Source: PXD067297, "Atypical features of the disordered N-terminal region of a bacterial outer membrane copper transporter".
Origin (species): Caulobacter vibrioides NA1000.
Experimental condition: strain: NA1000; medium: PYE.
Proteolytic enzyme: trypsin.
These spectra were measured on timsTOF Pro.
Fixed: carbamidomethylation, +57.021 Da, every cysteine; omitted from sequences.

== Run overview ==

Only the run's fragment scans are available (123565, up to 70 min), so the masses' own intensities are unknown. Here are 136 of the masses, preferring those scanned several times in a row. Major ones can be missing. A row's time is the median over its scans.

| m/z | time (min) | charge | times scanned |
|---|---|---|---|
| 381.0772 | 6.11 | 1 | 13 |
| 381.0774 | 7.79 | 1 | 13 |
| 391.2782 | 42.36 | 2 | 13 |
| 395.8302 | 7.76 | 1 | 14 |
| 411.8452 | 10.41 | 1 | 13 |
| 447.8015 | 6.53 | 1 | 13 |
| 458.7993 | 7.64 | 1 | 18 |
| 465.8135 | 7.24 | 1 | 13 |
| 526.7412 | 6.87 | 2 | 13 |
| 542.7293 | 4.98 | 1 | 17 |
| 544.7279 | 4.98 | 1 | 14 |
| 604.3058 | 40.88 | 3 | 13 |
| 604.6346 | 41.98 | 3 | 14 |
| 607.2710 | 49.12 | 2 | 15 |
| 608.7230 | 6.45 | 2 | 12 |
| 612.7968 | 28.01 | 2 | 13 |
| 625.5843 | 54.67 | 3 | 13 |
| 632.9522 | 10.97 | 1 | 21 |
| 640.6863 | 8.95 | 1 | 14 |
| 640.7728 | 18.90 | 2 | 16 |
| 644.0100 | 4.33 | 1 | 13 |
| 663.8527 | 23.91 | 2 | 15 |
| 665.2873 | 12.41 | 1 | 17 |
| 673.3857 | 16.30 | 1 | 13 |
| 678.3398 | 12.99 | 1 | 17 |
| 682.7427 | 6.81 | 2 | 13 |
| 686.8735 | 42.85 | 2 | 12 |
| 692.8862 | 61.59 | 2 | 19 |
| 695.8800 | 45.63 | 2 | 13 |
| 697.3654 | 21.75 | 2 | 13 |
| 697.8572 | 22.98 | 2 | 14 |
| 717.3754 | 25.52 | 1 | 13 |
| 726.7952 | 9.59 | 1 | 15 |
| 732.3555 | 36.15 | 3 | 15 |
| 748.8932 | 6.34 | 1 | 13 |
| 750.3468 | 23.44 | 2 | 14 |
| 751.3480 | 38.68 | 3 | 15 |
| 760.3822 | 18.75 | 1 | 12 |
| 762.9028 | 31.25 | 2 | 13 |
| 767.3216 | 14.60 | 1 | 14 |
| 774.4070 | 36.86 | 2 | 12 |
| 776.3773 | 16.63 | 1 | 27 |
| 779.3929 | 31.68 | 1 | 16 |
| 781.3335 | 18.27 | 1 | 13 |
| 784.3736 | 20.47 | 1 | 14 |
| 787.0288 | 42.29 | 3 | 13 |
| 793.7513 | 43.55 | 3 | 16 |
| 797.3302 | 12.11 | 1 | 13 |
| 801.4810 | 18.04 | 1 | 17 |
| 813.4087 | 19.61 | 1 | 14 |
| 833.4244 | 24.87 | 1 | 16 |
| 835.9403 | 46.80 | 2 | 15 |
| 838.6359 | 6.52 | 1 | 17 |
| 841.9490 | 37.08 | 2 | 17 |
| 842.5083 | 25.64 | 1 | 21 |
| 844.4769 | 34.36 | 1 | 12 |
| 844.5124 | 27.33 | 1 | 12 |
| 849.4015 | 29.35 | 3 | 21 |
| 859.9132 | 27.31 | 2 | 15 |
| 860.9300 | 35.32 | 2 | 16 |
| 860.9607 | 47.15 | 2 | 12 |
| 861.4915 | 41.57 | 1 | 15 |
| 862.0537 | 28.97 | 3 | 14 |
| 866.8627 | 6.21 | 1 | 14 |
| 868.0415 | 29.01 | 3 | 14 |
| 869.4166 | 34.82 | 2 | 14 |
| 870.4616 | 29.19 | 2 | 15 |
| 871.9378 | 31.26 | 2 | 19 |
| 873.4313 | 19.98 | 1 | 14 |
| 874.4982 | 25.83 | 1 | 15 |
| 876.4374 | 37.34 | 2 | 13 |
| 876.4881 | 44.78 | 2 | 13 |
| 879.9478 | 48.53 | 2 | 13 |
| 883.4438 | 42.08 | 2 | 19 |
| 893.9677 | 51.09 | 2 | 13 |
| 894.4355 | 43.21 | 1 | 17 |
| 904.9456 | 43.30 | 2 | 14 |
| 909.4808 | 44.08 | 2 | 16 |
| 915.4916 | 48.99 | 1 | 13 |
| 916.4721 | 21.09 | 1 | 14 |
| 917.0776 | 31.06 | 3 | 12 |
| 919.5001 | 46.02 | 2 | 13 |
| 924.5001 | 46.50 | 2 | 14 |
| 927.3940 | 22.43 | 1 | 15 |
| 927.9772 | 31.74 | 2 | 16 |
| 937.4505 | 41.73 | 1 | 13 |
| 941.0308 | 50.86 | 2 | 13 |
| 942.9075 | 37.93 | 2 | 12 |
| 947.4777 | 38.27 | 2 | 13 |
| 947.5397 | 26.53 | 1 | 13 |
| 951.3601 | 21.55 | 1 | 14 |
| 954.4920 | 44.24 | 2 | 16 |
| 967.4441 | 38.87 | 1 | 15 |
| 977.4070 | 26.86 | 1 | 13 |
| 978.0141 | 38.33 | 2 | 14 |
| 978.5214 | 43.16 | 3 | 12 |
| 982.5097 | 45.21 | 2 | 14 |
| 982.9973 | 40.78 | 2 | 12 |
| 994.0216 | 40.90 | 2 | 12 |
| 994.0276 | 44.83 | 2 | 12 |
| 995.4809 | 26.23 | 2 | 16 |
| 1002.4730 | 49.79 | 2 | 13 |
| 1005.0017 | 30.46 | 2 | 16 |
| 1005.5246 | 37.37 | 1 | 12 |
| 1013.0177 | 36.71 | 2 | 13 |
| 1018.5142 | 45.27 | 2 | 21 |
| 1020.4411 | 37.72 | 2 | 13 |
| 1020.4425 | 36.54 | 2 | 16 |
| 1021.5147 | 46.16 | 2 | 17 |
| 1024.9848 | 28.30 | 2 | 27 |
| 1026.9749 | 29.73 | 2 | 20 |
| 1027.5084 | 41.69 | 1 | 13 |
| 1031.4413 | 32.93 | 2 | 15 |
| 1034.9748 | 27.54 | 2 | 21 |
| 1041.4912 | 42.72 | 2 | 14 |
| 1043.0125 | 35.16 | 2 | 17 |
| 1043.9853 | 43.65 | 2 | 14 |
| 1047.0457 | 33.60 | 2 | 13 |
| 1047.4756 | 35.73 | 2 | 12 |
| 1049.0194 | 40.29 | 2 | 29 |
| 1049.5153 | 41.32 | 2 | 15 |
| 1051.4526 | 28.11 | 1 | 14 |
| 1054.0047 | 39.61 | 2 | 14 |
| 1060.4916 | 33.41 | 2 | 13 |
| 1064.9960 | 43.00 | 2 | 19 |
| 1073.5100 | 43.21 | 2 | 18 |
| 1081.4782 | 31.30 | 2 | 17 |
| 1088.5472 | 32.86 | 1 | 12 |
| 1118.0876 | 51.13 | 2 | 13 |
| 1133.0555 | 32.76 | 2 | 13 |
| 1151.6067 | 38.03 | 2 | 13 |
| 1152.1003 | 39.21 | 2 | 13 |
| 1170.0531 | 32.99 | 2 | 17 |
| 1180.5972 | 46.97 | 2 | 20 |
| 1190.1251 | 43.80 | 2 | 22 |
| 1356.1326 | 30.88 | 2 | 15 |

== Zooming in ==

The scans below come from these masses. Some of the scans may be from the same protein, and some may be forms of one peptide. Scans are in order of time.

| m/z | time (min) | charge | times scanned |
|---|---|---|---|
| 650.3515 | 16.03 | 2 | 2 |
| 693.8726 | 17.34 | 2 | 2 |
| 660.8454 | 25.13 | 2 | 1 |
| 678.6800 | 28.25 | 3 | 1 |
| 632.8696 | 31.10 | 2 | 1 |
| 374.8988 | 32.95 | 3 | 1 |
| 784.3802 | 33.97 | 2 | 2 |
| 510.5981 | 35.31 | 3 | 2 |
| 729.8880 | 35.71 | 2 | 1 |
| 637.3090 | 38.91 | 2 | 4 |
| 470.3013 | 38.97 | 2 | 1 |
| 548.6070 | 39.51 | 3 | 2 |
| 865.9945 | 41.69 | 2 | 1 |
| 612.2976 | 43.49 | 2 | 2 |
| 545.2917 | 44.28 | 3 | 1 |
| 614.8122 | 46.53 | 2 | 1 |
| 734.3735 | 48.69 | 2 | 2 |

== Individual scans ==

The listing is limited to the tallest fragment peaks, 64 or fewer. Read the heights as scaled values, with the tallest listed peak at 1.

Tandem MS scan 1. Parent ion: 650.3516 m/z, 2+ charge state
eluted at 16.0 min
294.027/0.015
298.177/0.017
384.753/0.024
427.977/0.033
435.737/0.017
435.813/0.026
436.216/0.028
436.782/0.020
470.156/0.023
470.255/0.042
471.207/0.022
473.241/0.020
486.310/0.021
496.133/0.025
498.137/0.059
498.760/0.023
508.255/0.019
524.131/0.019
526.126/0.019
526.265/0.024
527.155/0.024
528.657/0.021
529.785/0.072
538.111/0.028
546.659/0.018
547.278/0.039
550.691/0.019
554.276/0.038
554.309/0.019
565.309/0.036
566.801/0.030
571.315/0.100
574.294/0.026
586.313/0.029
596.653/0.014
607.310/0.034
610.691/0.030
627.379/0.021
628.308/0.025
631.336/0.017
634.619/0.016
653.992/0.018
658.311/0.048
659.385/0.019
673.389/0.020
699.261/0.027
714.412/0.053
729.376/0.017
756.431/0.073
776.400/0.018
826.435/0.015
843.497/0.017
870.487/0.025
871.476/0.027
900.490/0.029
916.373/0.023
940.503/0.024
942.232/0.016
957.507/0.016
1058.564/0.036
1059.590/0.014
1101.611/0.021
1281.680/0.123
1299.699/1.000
Proposed peptide: GIATSNGKPAVER [99%]
Protein: Phosphatase/phosphohexomutase family protein (CCNA_02181, A0A0H3C8E9)
Matched peaks: 435.74 y8²⁺ | 470.26 y9-H2O²⁺ | 526.27 b6-H2O | 529.79 y10²⁺ | 565.31 y11²⁺ | 571.32 y5 | 729.38 b8 | 756.43 y7 | 826.44 b9 | 870.49 y8 | 940.50 y9-NH3 | 957.51 y9 | 1058.56 y10 | 1299.70 prec

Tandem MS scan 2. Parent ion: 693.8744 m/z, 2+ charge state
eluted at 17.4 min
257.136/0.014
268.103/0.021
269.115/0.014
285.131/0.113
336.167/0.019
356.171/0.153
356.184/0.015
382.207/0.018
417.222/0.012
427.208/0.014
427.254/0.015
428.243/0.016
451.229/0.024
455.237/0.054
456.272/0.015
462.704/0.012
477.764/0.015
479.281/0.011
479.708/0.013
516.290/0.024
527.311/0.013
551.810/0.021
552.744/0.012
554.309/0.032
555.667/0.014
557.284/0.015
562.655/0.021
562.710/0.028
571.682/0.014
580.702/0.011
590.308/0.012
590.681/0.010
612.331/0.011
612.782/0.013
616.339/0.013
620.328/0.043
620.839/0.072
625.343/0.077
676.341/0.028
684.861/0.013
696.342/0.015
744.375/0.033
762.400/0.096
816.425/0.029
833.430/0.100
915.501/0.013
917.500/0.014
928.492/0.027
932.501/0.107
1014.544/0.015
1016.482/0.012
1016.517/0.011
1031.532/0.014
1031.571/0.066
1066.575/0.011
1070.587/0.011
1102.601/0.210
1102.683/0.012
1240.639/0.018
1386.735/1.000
Proposed peptide: FHAVVAHHDVVR [99%]
Protein: Phosphatase/phosphohexomutase family protein (CCNA_02181, A0A0H3C8E9)
Matched peaks: 257.14 a2 | 285.13 b2 | 356.17 b3 | 417.22 y7²⁺ | 451.23 int(HDVV) | 455.24 b4 | 516.29 y9²⁺ | 551.81 y10²⁺ | 554.31 b5 | 557.28 b10²⁺ | 620.33 y11²⁺ | 625.34 b6 | 684.86 prec-H2O²⁺ | 762.40 b7 | 816.43 y7-NH3 | 833.43 y7 | 932.50 y8 | 1014.54 y9-NH3 | 1031.57 y9 | 1102.60 y10 | 1386.74 prec

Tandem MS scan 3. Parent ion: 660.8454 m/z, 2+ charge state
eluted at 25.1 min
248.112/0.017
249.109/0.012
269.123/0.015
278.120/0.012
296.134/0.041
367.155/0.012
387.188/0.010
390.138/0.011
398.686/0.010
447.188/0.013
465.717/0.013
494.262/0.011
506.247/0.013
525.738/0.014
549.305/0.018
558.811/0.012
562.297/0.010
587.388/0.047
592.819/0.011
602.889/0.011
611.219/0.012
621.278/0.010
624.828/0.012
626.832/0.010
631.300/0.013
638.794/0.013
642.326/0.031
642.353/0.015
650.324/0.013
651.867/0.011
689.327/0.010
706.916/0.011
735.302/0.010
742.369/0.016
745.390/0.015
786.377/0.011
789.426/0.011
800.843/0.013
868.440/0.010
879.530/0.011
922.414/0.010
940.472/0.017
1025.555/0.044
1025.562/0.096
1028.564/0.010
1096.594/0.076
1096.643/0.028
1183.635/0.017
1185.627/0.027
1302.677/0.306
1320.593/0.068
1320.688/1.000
Proposed peptide: HSAPEPDLTVVR [70%]
Protein: PD-(D/E)xK nuclease protein (CCNA_03008, A0A0H3CAI3), if the peptide is right
Matched peaks: 278.12 b3-H2O | 296.13 b3 | 465.72 b9-H2O²⁺ | 587.39 y5 | 1025.56 y9 | 1096.59 y10 | 1183.64 y11 | 1320.69 prec

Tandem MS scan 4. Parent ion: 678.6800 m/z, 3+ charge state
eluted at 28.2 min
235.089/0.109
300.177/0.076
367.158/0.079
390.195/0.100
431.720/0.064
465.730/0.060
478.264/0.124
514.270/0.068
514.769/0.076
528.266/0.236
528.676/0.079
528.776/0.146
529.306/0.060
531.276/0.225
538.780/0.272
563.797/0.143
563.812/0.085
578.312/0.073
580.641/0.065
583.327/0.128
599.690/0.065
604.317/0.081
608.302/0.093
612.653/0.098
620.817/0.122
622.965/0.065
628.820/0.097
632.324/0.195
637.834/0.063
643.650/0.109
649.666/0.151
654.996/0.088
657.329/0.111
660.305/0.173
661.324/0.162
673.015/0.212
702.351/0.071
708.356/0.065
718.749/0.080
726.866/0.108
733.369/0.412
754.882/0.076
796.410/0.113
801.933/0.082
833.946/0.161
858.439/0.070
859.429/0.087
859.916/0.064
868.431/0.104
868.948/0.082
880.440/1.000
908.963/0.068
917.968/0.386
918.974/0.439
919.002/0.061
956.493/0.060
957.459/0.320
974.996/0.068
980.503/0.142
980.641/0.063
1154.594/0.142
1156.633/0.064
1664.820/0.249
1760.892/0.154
Proposed peptide: AQVAGRPDYPVFTTKPATD [99%]
Protein: Bifunctional protein PutA (putA, A0A0H3C5Q1)
Matched peaks: 235.09 y2 | 431.72 y8-H2O²⁺ | 478.26 int(FTTK) | 528.27 b10²⁺ | 531.28 y5 | 538.78 y10²⁺ | 583.33 b6 | 632.32 y6 | 655.00 y18³⁺ | 733.37 y7 | 859.43 y16-H2O²⁺ | 859.92 y16-NH3²⁺ | 868.43 y16²⁺ | 880.44 y8 | 908.96 y17-H2O²⁺ | 917.97 y17²⁺ | 1154.59 b11 | 1664.82 y15

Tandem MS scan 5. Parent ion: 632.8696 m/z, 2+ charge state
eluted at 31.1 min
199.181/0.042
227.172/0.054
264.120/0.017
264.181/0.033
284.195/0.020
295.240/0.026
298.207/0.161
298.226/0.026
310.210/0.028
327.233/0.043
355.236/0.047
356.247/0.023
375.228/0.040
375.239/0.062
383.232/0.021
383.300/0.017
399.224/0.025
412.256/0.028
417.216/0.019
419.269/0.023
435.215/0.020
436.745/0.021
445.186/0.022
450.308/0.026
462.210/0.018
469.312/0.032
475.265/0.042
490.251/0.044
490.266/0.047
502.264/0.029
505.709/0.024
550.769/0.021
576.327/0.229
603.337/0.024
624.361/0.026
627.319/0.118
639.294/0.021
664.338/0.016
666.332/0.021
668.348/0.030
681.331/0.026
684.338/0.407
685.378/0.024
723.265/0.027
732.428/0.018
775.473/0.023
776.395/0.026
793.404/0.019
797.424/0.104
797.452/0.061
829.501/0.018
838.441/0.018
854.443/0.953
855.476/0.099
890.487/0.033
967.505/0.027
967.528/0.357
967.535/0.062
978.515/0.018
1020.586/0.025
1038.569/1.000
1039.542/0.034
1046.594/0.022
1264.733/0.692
Proposed peptide: LIAIGIGHDVTR [99%]
Protein: Cobaltochelatase subunit CobT (CCNA_00708, A0A0H3C7M1)
Matched peaks: 199.18 a2 | 227.17 b2 | 284.20 int(IGI) | 298.21 b3 | 355.24 int(IAIG) | 375.24 y3 | 399.22 y7²⁺ | 436.75 b9-H2O²⁺ | 450.31 b5-H2O | 475.27 y9-H2O²⁺ | 490.27 y4 | 576.33 y11²⁺ | 624.36 prec-NH3²⁺ | 627.32 y5 | 666.33 y6-H2O | 684.34 y6 | 775.47 b8 | 797.42 y7 | 854.44 y8 | 967.54 y9 | 1038.57 y10 | 1264.73 prec

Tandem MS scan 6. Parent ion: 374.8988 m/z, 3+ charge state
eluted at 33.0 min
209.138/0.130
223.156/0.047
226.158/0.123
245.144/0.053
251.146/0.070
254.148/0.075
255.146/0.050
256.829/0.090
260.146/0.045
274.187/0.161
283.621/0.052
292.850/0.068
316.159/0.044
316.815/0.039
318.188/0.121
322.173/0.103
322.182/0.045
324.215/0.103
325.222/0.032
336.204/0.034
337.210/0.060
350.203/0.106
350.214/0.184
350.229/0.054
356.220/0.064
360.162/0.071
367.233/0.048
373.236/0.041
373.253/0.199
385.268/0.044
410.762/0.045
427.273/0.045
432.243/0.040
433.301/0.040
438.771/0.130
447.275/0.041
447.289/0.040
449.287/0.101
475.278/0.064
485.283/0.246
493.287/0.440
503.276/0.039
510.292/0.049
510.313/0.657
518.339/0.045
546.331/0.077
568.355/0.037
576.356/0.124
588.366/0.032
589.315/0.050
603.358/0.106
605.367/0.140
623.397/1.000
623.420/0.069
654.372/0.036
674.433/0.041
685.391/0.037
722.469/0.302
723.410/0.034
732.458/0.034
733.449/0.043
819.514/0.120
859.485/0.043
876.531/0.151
Proposed peptide: VFGPVLHVVR [99%]
Protein: Bifunctional protein PutA (putA, A0A0H3C5Q1)
Matched peaks: 254.15 int(GPV) | 274.19 y2 | 292.85 y8³⁺ | 367.23 int(GPVL) | 373.25 y3 | 438.77 y8²⁺ | 449.29 int(VLHV) | 493.29 y4-NH3 | 510.31 y4 | 623.40 y5 | 722.47 y6 | 819.51 y7 | 876.53 y8

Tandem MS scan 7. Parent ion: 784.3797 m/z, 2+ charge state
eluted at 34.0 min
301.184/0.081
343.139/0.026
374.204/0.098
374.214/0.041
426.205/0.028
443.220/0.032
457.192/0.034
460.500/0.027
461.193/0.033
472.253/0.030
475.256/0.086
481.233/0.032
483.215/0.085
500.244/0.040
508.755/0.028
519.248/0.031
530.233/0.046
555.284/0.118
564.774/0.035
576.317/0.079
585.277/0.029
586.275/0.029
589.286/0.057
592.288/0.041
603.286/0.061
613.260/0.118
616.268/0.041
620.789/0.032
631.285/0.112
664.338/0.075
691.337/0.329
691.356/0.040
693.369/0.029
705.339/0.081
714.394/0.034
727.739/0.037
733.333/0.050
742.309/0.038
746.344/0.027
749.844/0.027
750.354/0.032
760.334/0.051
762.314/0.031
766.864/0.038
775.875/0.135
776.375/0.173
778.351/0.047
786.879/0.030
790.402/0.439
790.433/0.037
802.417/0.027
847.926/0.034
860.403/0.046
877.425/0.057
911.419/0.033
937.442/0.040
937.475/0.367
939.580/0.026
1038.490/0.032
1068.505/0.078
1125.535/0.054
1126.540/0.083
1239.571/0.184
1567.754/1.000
Proposed peptide: TGGLNGMFVDTTAQR [99%]
Protein: Bifunctional protein PutA (putA, A0A0H3C5Q1)
Matched peaks: 374.21 y3 | 426.21 b5-NH3 | 443.22 b5 | 472.25 a6 | 475.26 y4 | 483.22 b6-NH3 | 500.24 b6 | 576.32 y5 | 603.29 a7 | 631.29 b7 | 691.34 y6 | 705.34 y13²⁺ | 750.35 a8 | 760.33 b8-H2O | 775.88 prec-NH3²⁺ | 776.38 prec-NH3²⁺ 13C | 778.35 b8 | 790.40 y7 | 860.40 b9-NH3 | 877.43 b9 | 937.48 y8 | 1068.51 y9 | 1125.54 y10 | 1239.57 y11 | 1567.75 prec

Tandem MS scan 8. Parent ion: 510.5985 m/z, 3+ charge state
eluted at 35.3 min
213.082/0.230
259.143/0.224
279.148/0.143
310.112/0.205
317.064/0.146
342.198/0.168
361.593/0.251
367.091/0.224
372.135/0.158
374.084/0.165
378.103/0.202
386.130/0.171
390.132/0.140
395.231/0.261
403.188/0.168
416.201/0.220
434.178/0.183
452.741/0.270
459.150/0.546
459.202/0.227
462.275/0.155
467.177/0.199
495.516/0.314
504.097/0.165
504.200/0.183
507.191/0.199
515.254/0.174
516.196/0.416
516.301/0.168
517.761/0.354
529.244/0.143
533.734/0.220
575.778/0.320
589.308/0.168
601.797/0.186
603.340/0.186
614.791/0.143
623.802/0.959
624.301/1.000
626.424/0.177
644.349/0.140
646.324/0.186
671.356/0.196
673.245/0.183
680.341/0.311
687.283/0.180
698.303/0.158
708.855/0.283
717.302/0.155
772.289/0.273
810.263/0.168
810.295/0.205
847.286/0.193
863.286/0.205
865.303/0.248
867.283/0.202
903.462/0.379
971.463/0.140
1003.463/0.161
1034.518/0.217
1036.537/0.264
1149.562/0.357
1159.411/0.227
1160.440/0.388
Proposed peptide: LGLPDMDGKDVLEK [99%]
Protein: Two-component response regulator kdpE (kdpE, A0A0H3C8M3)
Matched peaks: 416.20 y11³⁺ | 459.15 int(PDMD) | 517.76 y9²⁺ | 603.34 y5 | 614.79 y11-H2O²⁺ | 623.80 y11²⁺ | 624.30 y11²⁺ 13C | 680.34 y12²⁺ | 708.86 y13²⁺ | 903.46 y8 | 1034.52 y9 | 1149.56 y10

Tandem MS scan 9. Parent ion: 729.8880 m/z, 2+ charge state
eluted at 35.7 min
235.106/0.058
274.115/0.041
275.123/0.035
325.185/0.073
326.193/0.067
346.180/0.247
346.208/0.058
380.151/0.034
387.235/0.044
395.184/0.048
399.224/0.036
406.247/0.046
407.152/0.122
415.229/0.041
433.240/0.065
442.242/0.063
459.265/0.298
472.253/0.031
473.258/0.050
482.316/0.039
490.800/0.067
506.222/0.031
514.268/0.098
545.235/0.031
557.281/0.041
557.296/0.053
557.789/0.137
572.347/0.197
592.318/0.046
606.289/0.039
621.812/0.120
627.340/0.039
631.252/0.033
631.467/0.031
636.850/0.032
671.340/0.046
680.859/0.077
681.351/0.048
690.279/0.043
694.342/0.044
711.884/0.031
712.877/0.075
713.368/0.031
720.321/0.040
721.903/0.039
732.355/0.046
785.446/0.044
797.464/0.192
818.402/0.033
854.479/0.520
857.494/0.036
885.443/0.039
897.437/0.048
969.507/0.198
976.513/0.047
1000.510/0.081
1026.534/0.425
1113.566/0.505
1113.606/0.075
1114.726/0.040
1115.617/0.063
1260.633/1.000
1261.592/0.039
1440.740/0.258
Proposed peptide: VVFSGDGPQLLGNR [99%]
Protein: Cobaltochelatase subunit CobT (CCNA_00708, A0A0H3C7M1)
Matched peaks: 235.11 int(FS) | 346.18 y3 | 346.21 b3 | 407.15 int(FSGD) | 415.23 b4-H2O | 433.24 b4 | 442.24 y4-NH3 | 459.27 y4 | 472.25 b5-H2O | 557.28 y11²⁺ | 572.35 y5 | 621.81 y12-H2O²⁺ | 671.34 y13-H2O²⁺ | 797.46 y7 | 854.48 y8 | 969.51 y9 | 1000.51 b10 | 1026.53 y10 | 1113.57 y11 | 1113.61 b11 | 1260.63 y12

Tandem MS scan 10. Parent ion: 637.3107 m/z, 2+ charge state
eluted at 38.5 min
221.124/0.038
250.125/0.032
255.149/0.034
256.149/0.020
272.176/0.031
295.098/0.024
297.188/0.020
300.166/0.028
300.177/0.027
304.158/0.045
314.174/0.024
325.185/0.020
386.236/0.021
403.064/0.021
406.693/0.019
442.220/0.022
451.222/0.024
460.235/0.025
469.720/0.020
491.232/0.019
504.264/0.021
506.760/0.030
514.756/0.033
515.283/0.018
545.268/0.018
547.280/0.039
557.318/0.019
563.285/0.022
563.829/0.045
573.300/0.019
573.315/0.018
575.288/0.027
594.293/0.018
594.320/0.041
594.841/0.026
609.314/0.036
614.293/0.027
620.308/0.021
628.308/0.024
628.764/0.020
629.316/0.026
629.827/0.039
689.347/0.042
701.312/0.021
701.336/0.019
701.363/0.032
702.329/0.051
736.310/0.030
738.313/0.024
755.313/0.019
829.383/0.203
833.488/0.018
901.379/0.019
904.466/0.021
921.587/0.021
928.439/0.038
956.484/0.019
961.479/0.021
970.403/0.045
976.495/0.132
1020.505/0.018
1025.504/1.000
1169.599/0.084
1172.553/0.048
Proposed peptide: TFPVQSYFER [99%]
Protein: Phosphatase/phosphohexomutase family protein (CCNA_02181, A0A0H3C8E9)
Matched peaks: 221.12 a2 | 304.16 y2 | 325.19 int(PVQ) | 451.22 y3 | 573.30 b5 | 614.29 y4 | 628.31 prec-H2O²⁺ | 701.34 y5 | 829.38 y6 | 928.44 y7 | 1025.50 y8 | 1172.55 y9

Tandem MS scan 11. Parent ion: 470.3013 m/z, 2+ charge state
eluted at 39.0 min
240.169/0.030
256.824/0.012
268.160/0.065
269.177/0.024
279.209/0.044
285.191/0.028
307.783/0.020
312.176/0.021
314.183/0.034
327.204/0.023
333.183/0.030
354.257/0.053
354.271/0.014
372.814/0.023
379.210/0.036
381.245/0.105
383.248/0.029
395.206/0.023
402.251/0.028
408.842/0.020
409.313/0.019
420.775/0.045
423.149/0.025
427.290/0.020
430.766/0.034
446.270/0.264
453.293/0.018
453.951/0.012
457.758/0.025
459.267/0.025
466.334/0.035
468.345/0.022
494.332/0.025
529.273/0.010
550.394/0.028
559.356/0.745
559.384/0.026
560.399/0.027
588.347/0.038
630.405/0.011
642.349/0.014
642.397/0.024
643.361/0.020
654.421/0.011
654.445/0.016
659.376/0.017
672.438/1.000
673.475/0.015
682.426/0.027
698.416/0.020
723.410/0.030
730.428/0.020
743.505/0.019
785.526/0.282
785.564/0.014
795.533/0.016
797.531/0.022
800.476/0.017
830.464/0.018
Proposed peptide: GPILILSAR [99%]
Protein: Two-component response regulator kdpE (kdpE, A0A0H3C8M3)
Matched peaks: 240.17 a3 | 333.18 y3 | 381.25 b4 | 427.29 int(LILS) | 446.27 y4 | 466.33 a5 | 494.33 b5 | 550.39 int(PILIL) | 559.36 y5 | 654.42 y6-H2O | 672.44 y6 | 785.53 y7

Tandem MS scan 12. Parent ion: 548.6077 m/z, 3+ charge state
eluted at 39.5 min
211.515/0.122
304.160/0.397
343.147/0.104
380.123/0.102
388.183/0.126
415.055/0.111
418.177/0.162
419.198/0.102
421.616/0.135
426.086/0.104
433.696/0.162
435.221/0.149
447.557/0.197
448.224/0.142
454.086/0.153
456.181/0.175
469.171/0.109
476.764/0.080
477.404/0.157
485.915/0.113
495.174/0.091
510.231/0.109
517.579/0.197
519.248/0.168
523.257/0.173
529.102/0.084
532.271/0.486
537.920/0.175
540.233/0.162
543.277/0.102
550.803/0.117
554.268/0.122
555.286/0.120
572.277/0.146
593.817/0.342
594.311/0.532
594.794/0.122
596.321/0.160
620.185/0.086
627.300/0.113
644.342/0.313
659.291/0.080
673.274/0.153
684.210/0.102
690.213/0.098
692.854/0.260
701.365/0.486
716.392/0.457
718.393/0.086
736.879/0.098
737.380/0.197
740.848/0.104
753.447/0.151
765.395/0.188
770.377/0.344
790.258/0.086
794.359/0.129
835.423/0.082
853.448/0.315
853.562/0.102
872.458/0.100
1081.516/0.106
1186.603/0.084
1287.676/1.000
Proposed peptide: NGANTSFVHALLDER [99%]
Protein: Bifunctional protein PutA (putA, A0A0H3C5Q1)
Matched peaks: 304.16 y2 | 435.22 int(TSFV) | 476.76 y8²⁺ | 532.27 y4 | 593.82 y10²⁺ | 644.34 y11²⁺ | 692.85 y12-NH3²⁺ | 701.37 y12²⁺ | 716.39 y6 | 736.88 y13²⁺ | 765.40 y14²⁺ | 853.45 y7 | 1186.60 y10 | 1287.68 y11

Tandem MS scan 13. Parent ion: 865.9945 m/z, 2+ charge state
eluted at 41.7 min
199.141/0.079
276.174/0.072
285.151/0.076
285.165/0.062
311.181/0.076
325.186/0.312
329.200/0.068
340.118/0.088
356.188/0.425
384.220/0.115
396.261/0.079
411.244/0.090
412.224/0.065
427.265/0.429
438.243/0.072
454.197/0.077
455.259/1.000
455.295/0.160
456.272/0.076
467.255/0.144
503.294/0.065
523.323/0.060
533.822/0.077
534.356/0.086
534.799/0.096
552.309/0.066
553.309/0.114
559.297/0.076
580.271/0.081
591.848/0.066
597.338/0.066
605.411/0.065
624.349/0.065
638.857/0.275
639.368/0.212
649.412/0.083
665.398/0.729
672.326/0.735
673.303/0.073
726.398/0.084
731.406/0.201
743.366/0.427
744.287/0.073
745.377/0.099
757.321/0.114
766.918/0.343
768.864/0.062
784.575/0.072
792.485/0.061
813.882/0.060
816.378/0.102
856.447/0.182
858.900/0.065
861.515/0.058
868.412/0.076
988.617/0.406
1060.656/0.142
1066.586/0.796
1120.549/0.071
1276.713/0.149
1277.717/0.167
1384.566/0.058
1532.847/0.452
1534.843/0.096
Proposed peptide: VVAGGAPLPLIAPANDQK [99%]
Protein: Bifunctional protein PutA (putA, A0A0H3C5Q1)
Matched peaks: 199.14 b2 | 384.22 b5 | 427.27 a6 | 455.26 b6 | 552.31 b7 | 638.86 y12²⁺ | 665.40 b8 | 672.33 y6 | 731.41 y15²⁺ | 743.37 y7 | 766.92 y16²⁺ | 856.45 y8 | 988.62 b11 | 1066.59 y10 | 1276.71 y12 | 1277.72 y12 13C | 1532.85 y16

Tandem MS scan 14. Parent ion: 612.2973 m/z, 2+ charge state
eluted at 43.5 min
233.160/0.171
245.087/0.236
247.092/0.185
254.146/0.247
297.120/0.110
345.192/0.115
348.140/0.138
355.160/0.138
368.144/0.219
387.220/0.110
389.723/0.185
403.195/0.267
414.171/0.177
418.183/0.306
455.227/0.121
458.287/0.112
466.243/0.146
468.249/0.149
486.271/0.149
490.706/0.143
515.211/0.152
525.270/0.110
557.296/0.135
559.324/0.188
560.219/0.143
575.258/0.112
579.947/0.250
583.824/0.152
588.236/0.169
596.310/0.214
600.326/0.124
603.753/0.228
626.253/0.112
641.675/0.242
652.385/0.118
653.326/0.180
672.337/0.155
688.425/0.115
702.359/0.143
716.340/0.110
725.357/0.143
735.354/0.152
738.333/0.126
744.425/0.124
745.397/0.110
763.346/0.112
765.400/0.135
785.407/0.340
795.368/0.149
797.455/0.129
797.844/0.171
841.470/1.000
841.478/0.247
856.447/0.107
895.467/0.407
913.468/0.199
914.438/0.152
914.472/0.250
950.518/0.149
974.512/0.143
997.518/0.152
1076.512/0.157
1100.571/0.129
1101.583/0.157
Proposed peptide: FLGPALDAAGYE [50%]
Protein: Two-component response regulator kdpE (kdpE, A0A0H3C8M3), if the peptide is right
Matched peaks: 233.16 a2 | 368.14 y3 | 468.25 b5-H2O | 486.27 b5 | 738.33 y7 | 785.41 b8 | 856.45 b9 | 895.47 b10-H2O | 913.47 b10 | 1076.51 y11

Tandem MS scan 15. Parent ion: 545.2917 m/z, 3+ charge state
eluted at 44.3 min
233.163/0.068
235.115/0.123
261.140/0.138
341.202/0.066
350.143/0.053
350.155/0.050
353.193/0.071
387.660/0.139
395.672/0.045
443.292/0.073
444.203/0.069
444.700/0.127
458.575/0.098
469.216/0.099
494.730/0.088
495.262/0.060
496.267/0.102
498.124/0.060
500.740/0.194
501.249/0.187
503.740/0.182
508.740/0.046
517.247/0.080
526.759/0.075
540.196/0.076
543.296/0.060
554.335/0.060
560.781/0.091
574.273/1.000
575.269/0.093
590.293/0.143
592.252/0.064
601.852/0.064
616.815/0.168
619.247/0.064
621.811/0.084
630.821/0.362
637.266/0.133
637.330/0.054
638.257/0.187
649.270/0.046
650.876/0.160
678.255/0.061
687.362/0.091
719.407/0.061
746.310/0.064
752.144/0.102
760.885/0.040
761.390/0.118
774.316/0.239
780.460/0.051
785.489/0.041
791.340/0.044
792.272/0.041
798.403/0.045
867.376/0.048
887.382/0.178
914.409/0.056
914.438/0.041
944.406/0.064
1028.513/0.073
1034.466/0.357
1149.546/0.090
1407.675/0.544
Proposed peptide: LLFLPHDTADHIIE [40%]
Protein: Bifunctional protein PutA (putA, A0A0H3C5Q1), if the peptide is right
Matched peaks: 261.14 y2 | 350.14 int(PHD) | 574.27 y10²⁺ | 621.81 b11-H2O²⁺ | 630.82 b11²⁺ | 687.36 b12²⁺ | 760.89 y13²⁺ | 798.40 y7 | 1407.68 y12

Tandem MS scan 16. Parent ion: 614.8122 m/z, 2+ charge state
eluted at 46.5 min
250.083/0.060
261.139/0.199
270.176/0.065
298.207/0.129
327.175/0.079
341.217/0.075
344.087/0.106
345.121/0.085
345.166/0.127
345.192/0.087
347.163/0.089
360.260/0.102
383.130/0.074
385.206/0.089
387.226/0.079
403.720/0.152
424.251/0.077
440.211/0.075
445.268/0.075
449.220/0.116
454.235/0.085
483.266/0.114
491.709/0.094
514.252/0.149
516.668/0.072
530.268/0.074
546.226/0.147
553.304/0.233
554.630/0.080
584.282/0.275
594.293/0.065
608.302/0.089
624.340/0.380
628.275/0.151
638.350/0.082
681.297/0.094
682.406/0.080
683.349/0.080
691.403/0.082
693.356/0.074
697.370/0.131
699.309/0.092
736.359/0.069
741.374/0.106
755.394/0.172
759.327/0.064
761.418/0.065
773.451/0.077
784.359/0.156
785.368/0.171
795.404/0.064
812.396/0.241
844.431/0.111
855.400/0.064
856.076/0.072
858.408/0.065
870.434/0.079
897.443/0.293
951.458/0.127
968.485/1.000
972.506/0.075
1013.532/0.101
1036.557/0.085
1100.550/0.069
Proposed peptide: IGVDPAACLALE [99%]
Protein: Phosphatase/phosphohexomutase family protein (CCNA_02181, A0A0H3C8E9)
Matched peaks: 270.18 b3 | 385.21 b4 | 445.27 y4 | 553.30 b6 | 584.28 int(PAACLA) | 624.34 b7 | 784.36 b8 | 844.43 y8 | 897.44 b9 | 968.49 b10

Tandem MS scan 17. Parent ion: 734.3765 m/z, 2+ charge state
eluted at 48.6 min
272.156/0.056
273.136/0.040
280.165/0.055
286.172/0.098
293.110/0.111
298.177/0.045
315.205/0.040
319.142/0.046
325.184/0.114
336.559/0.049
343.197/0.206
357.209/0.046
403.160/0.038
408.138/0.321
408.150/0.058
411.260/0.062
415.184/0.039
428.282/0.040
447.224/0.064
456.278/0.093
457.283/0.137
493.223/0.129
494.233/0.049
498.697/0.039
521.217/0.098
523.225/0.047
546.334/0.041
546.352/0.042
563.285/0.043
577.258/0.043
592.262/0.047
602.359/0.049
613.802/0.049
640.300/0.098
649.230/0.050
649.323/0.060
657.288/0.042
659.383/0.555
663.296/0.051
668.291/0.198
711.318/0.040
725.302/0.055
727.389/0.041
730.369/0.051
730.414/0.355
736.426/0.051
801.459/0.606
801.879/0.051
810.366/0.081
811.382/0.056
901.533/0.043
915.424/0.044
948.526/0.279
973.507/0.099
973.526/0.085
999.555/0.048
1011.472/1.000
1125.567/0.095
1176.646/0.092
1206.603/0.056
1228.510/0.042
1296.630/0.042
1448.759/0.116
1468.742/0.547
Proposed peptide: no confident match

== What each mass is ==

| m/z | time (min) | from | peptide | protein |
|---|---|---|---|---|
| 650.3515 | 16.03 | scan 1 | GIATSNGKPAVER | Phosphatase/phosphohexomutase family protein (A0A0H3C8E9) |
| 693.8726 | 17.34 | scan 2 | FHAVVAHHDVVR | Phosphatase/phosphohexomutase family protein (A0A0H3C8E9) |
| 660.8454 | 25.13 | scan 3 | HSAPEPDLTVVR (uncertain) | PD-(D/E)xK nuclease protein (A0A0H3CAI3), if the peptide is right |
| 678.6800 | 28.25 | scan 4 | AQVAGRPDYPVFTTKPATD | putA |
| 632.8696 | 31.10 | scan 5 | LIAIGIGHDVTR | Cobaltochelatase subunit CobT (A0A0H3C7M1) |
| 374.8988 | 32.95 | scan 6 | VFGPVLHVVR | putA |
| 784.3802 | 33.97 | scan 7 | TGGLNGMFVDTTAQR | putA |
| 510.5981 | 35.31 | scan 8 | LGLPDMDGKDVLEK | kdpE |
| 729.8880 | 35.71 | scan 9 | VVFSGDGPQLLGNR | Cobaltochelatase subunit CobT (A0A0H3C7M1) |
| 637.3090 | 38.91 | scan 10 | TFPVQSYFER | Phosphatase/phosphohexomutase family protein (A0A0H3C8E9) |
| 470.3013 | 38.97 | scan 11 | GPILILSAR | kdpE |
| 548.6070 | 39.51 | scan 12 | NGANTSFVHALLDER | putA |
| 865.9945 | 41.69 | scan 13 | VVAGGAPLPLIAPANDQK | putA |
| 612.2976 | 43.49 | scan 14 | FLGPALDAAGYE (uncertain) | kdpE, if the peptide is right |
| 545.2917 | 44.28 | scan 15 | LLFLPHDTADHIIE (only a guess) | putA, if the peptide is right |
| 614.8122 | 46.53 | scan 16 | IGVDPAACLALE | Phosphatase/phosphohexomutase family protein (A0A0H3C8E9) |
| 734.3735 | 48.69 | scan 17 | not assigned | - |

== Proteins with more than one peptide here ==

- Scans 1, 2, 10 and 16: 4 peptides of Phosphatase/phosphohexomutase family protein (CCNA_02181, A0A0H3C8E9). These scans cover residues 67-76, 110-122, 133-144 and 159-170 of its 221 residues.
- Scans 4, 6, 7, 12 and 13: 5 peptides of Bifunctional protein PutA (putA, A0A0H3C5Q1). These scans cover residues 353-371, 462-476, 550-567, 790-804 and 917-926 of its 1029 residues. Scan 15 may belong here too.
- Scans 5 and 9: 2 peptides of Cobaltochelatase subunit CobT (CCNA_00708, A0A0H3C7M1). These scans cover residues 31-44 and 572-583 of its 642 residues.
- Scans 8 and 11: 2 peptides of Two-component response regulator kdpE (kdpE, A0A0H3C8M3). These scans cover residues 57-70 and 77-85 of its 232 residues. Scan 14 may belong here too.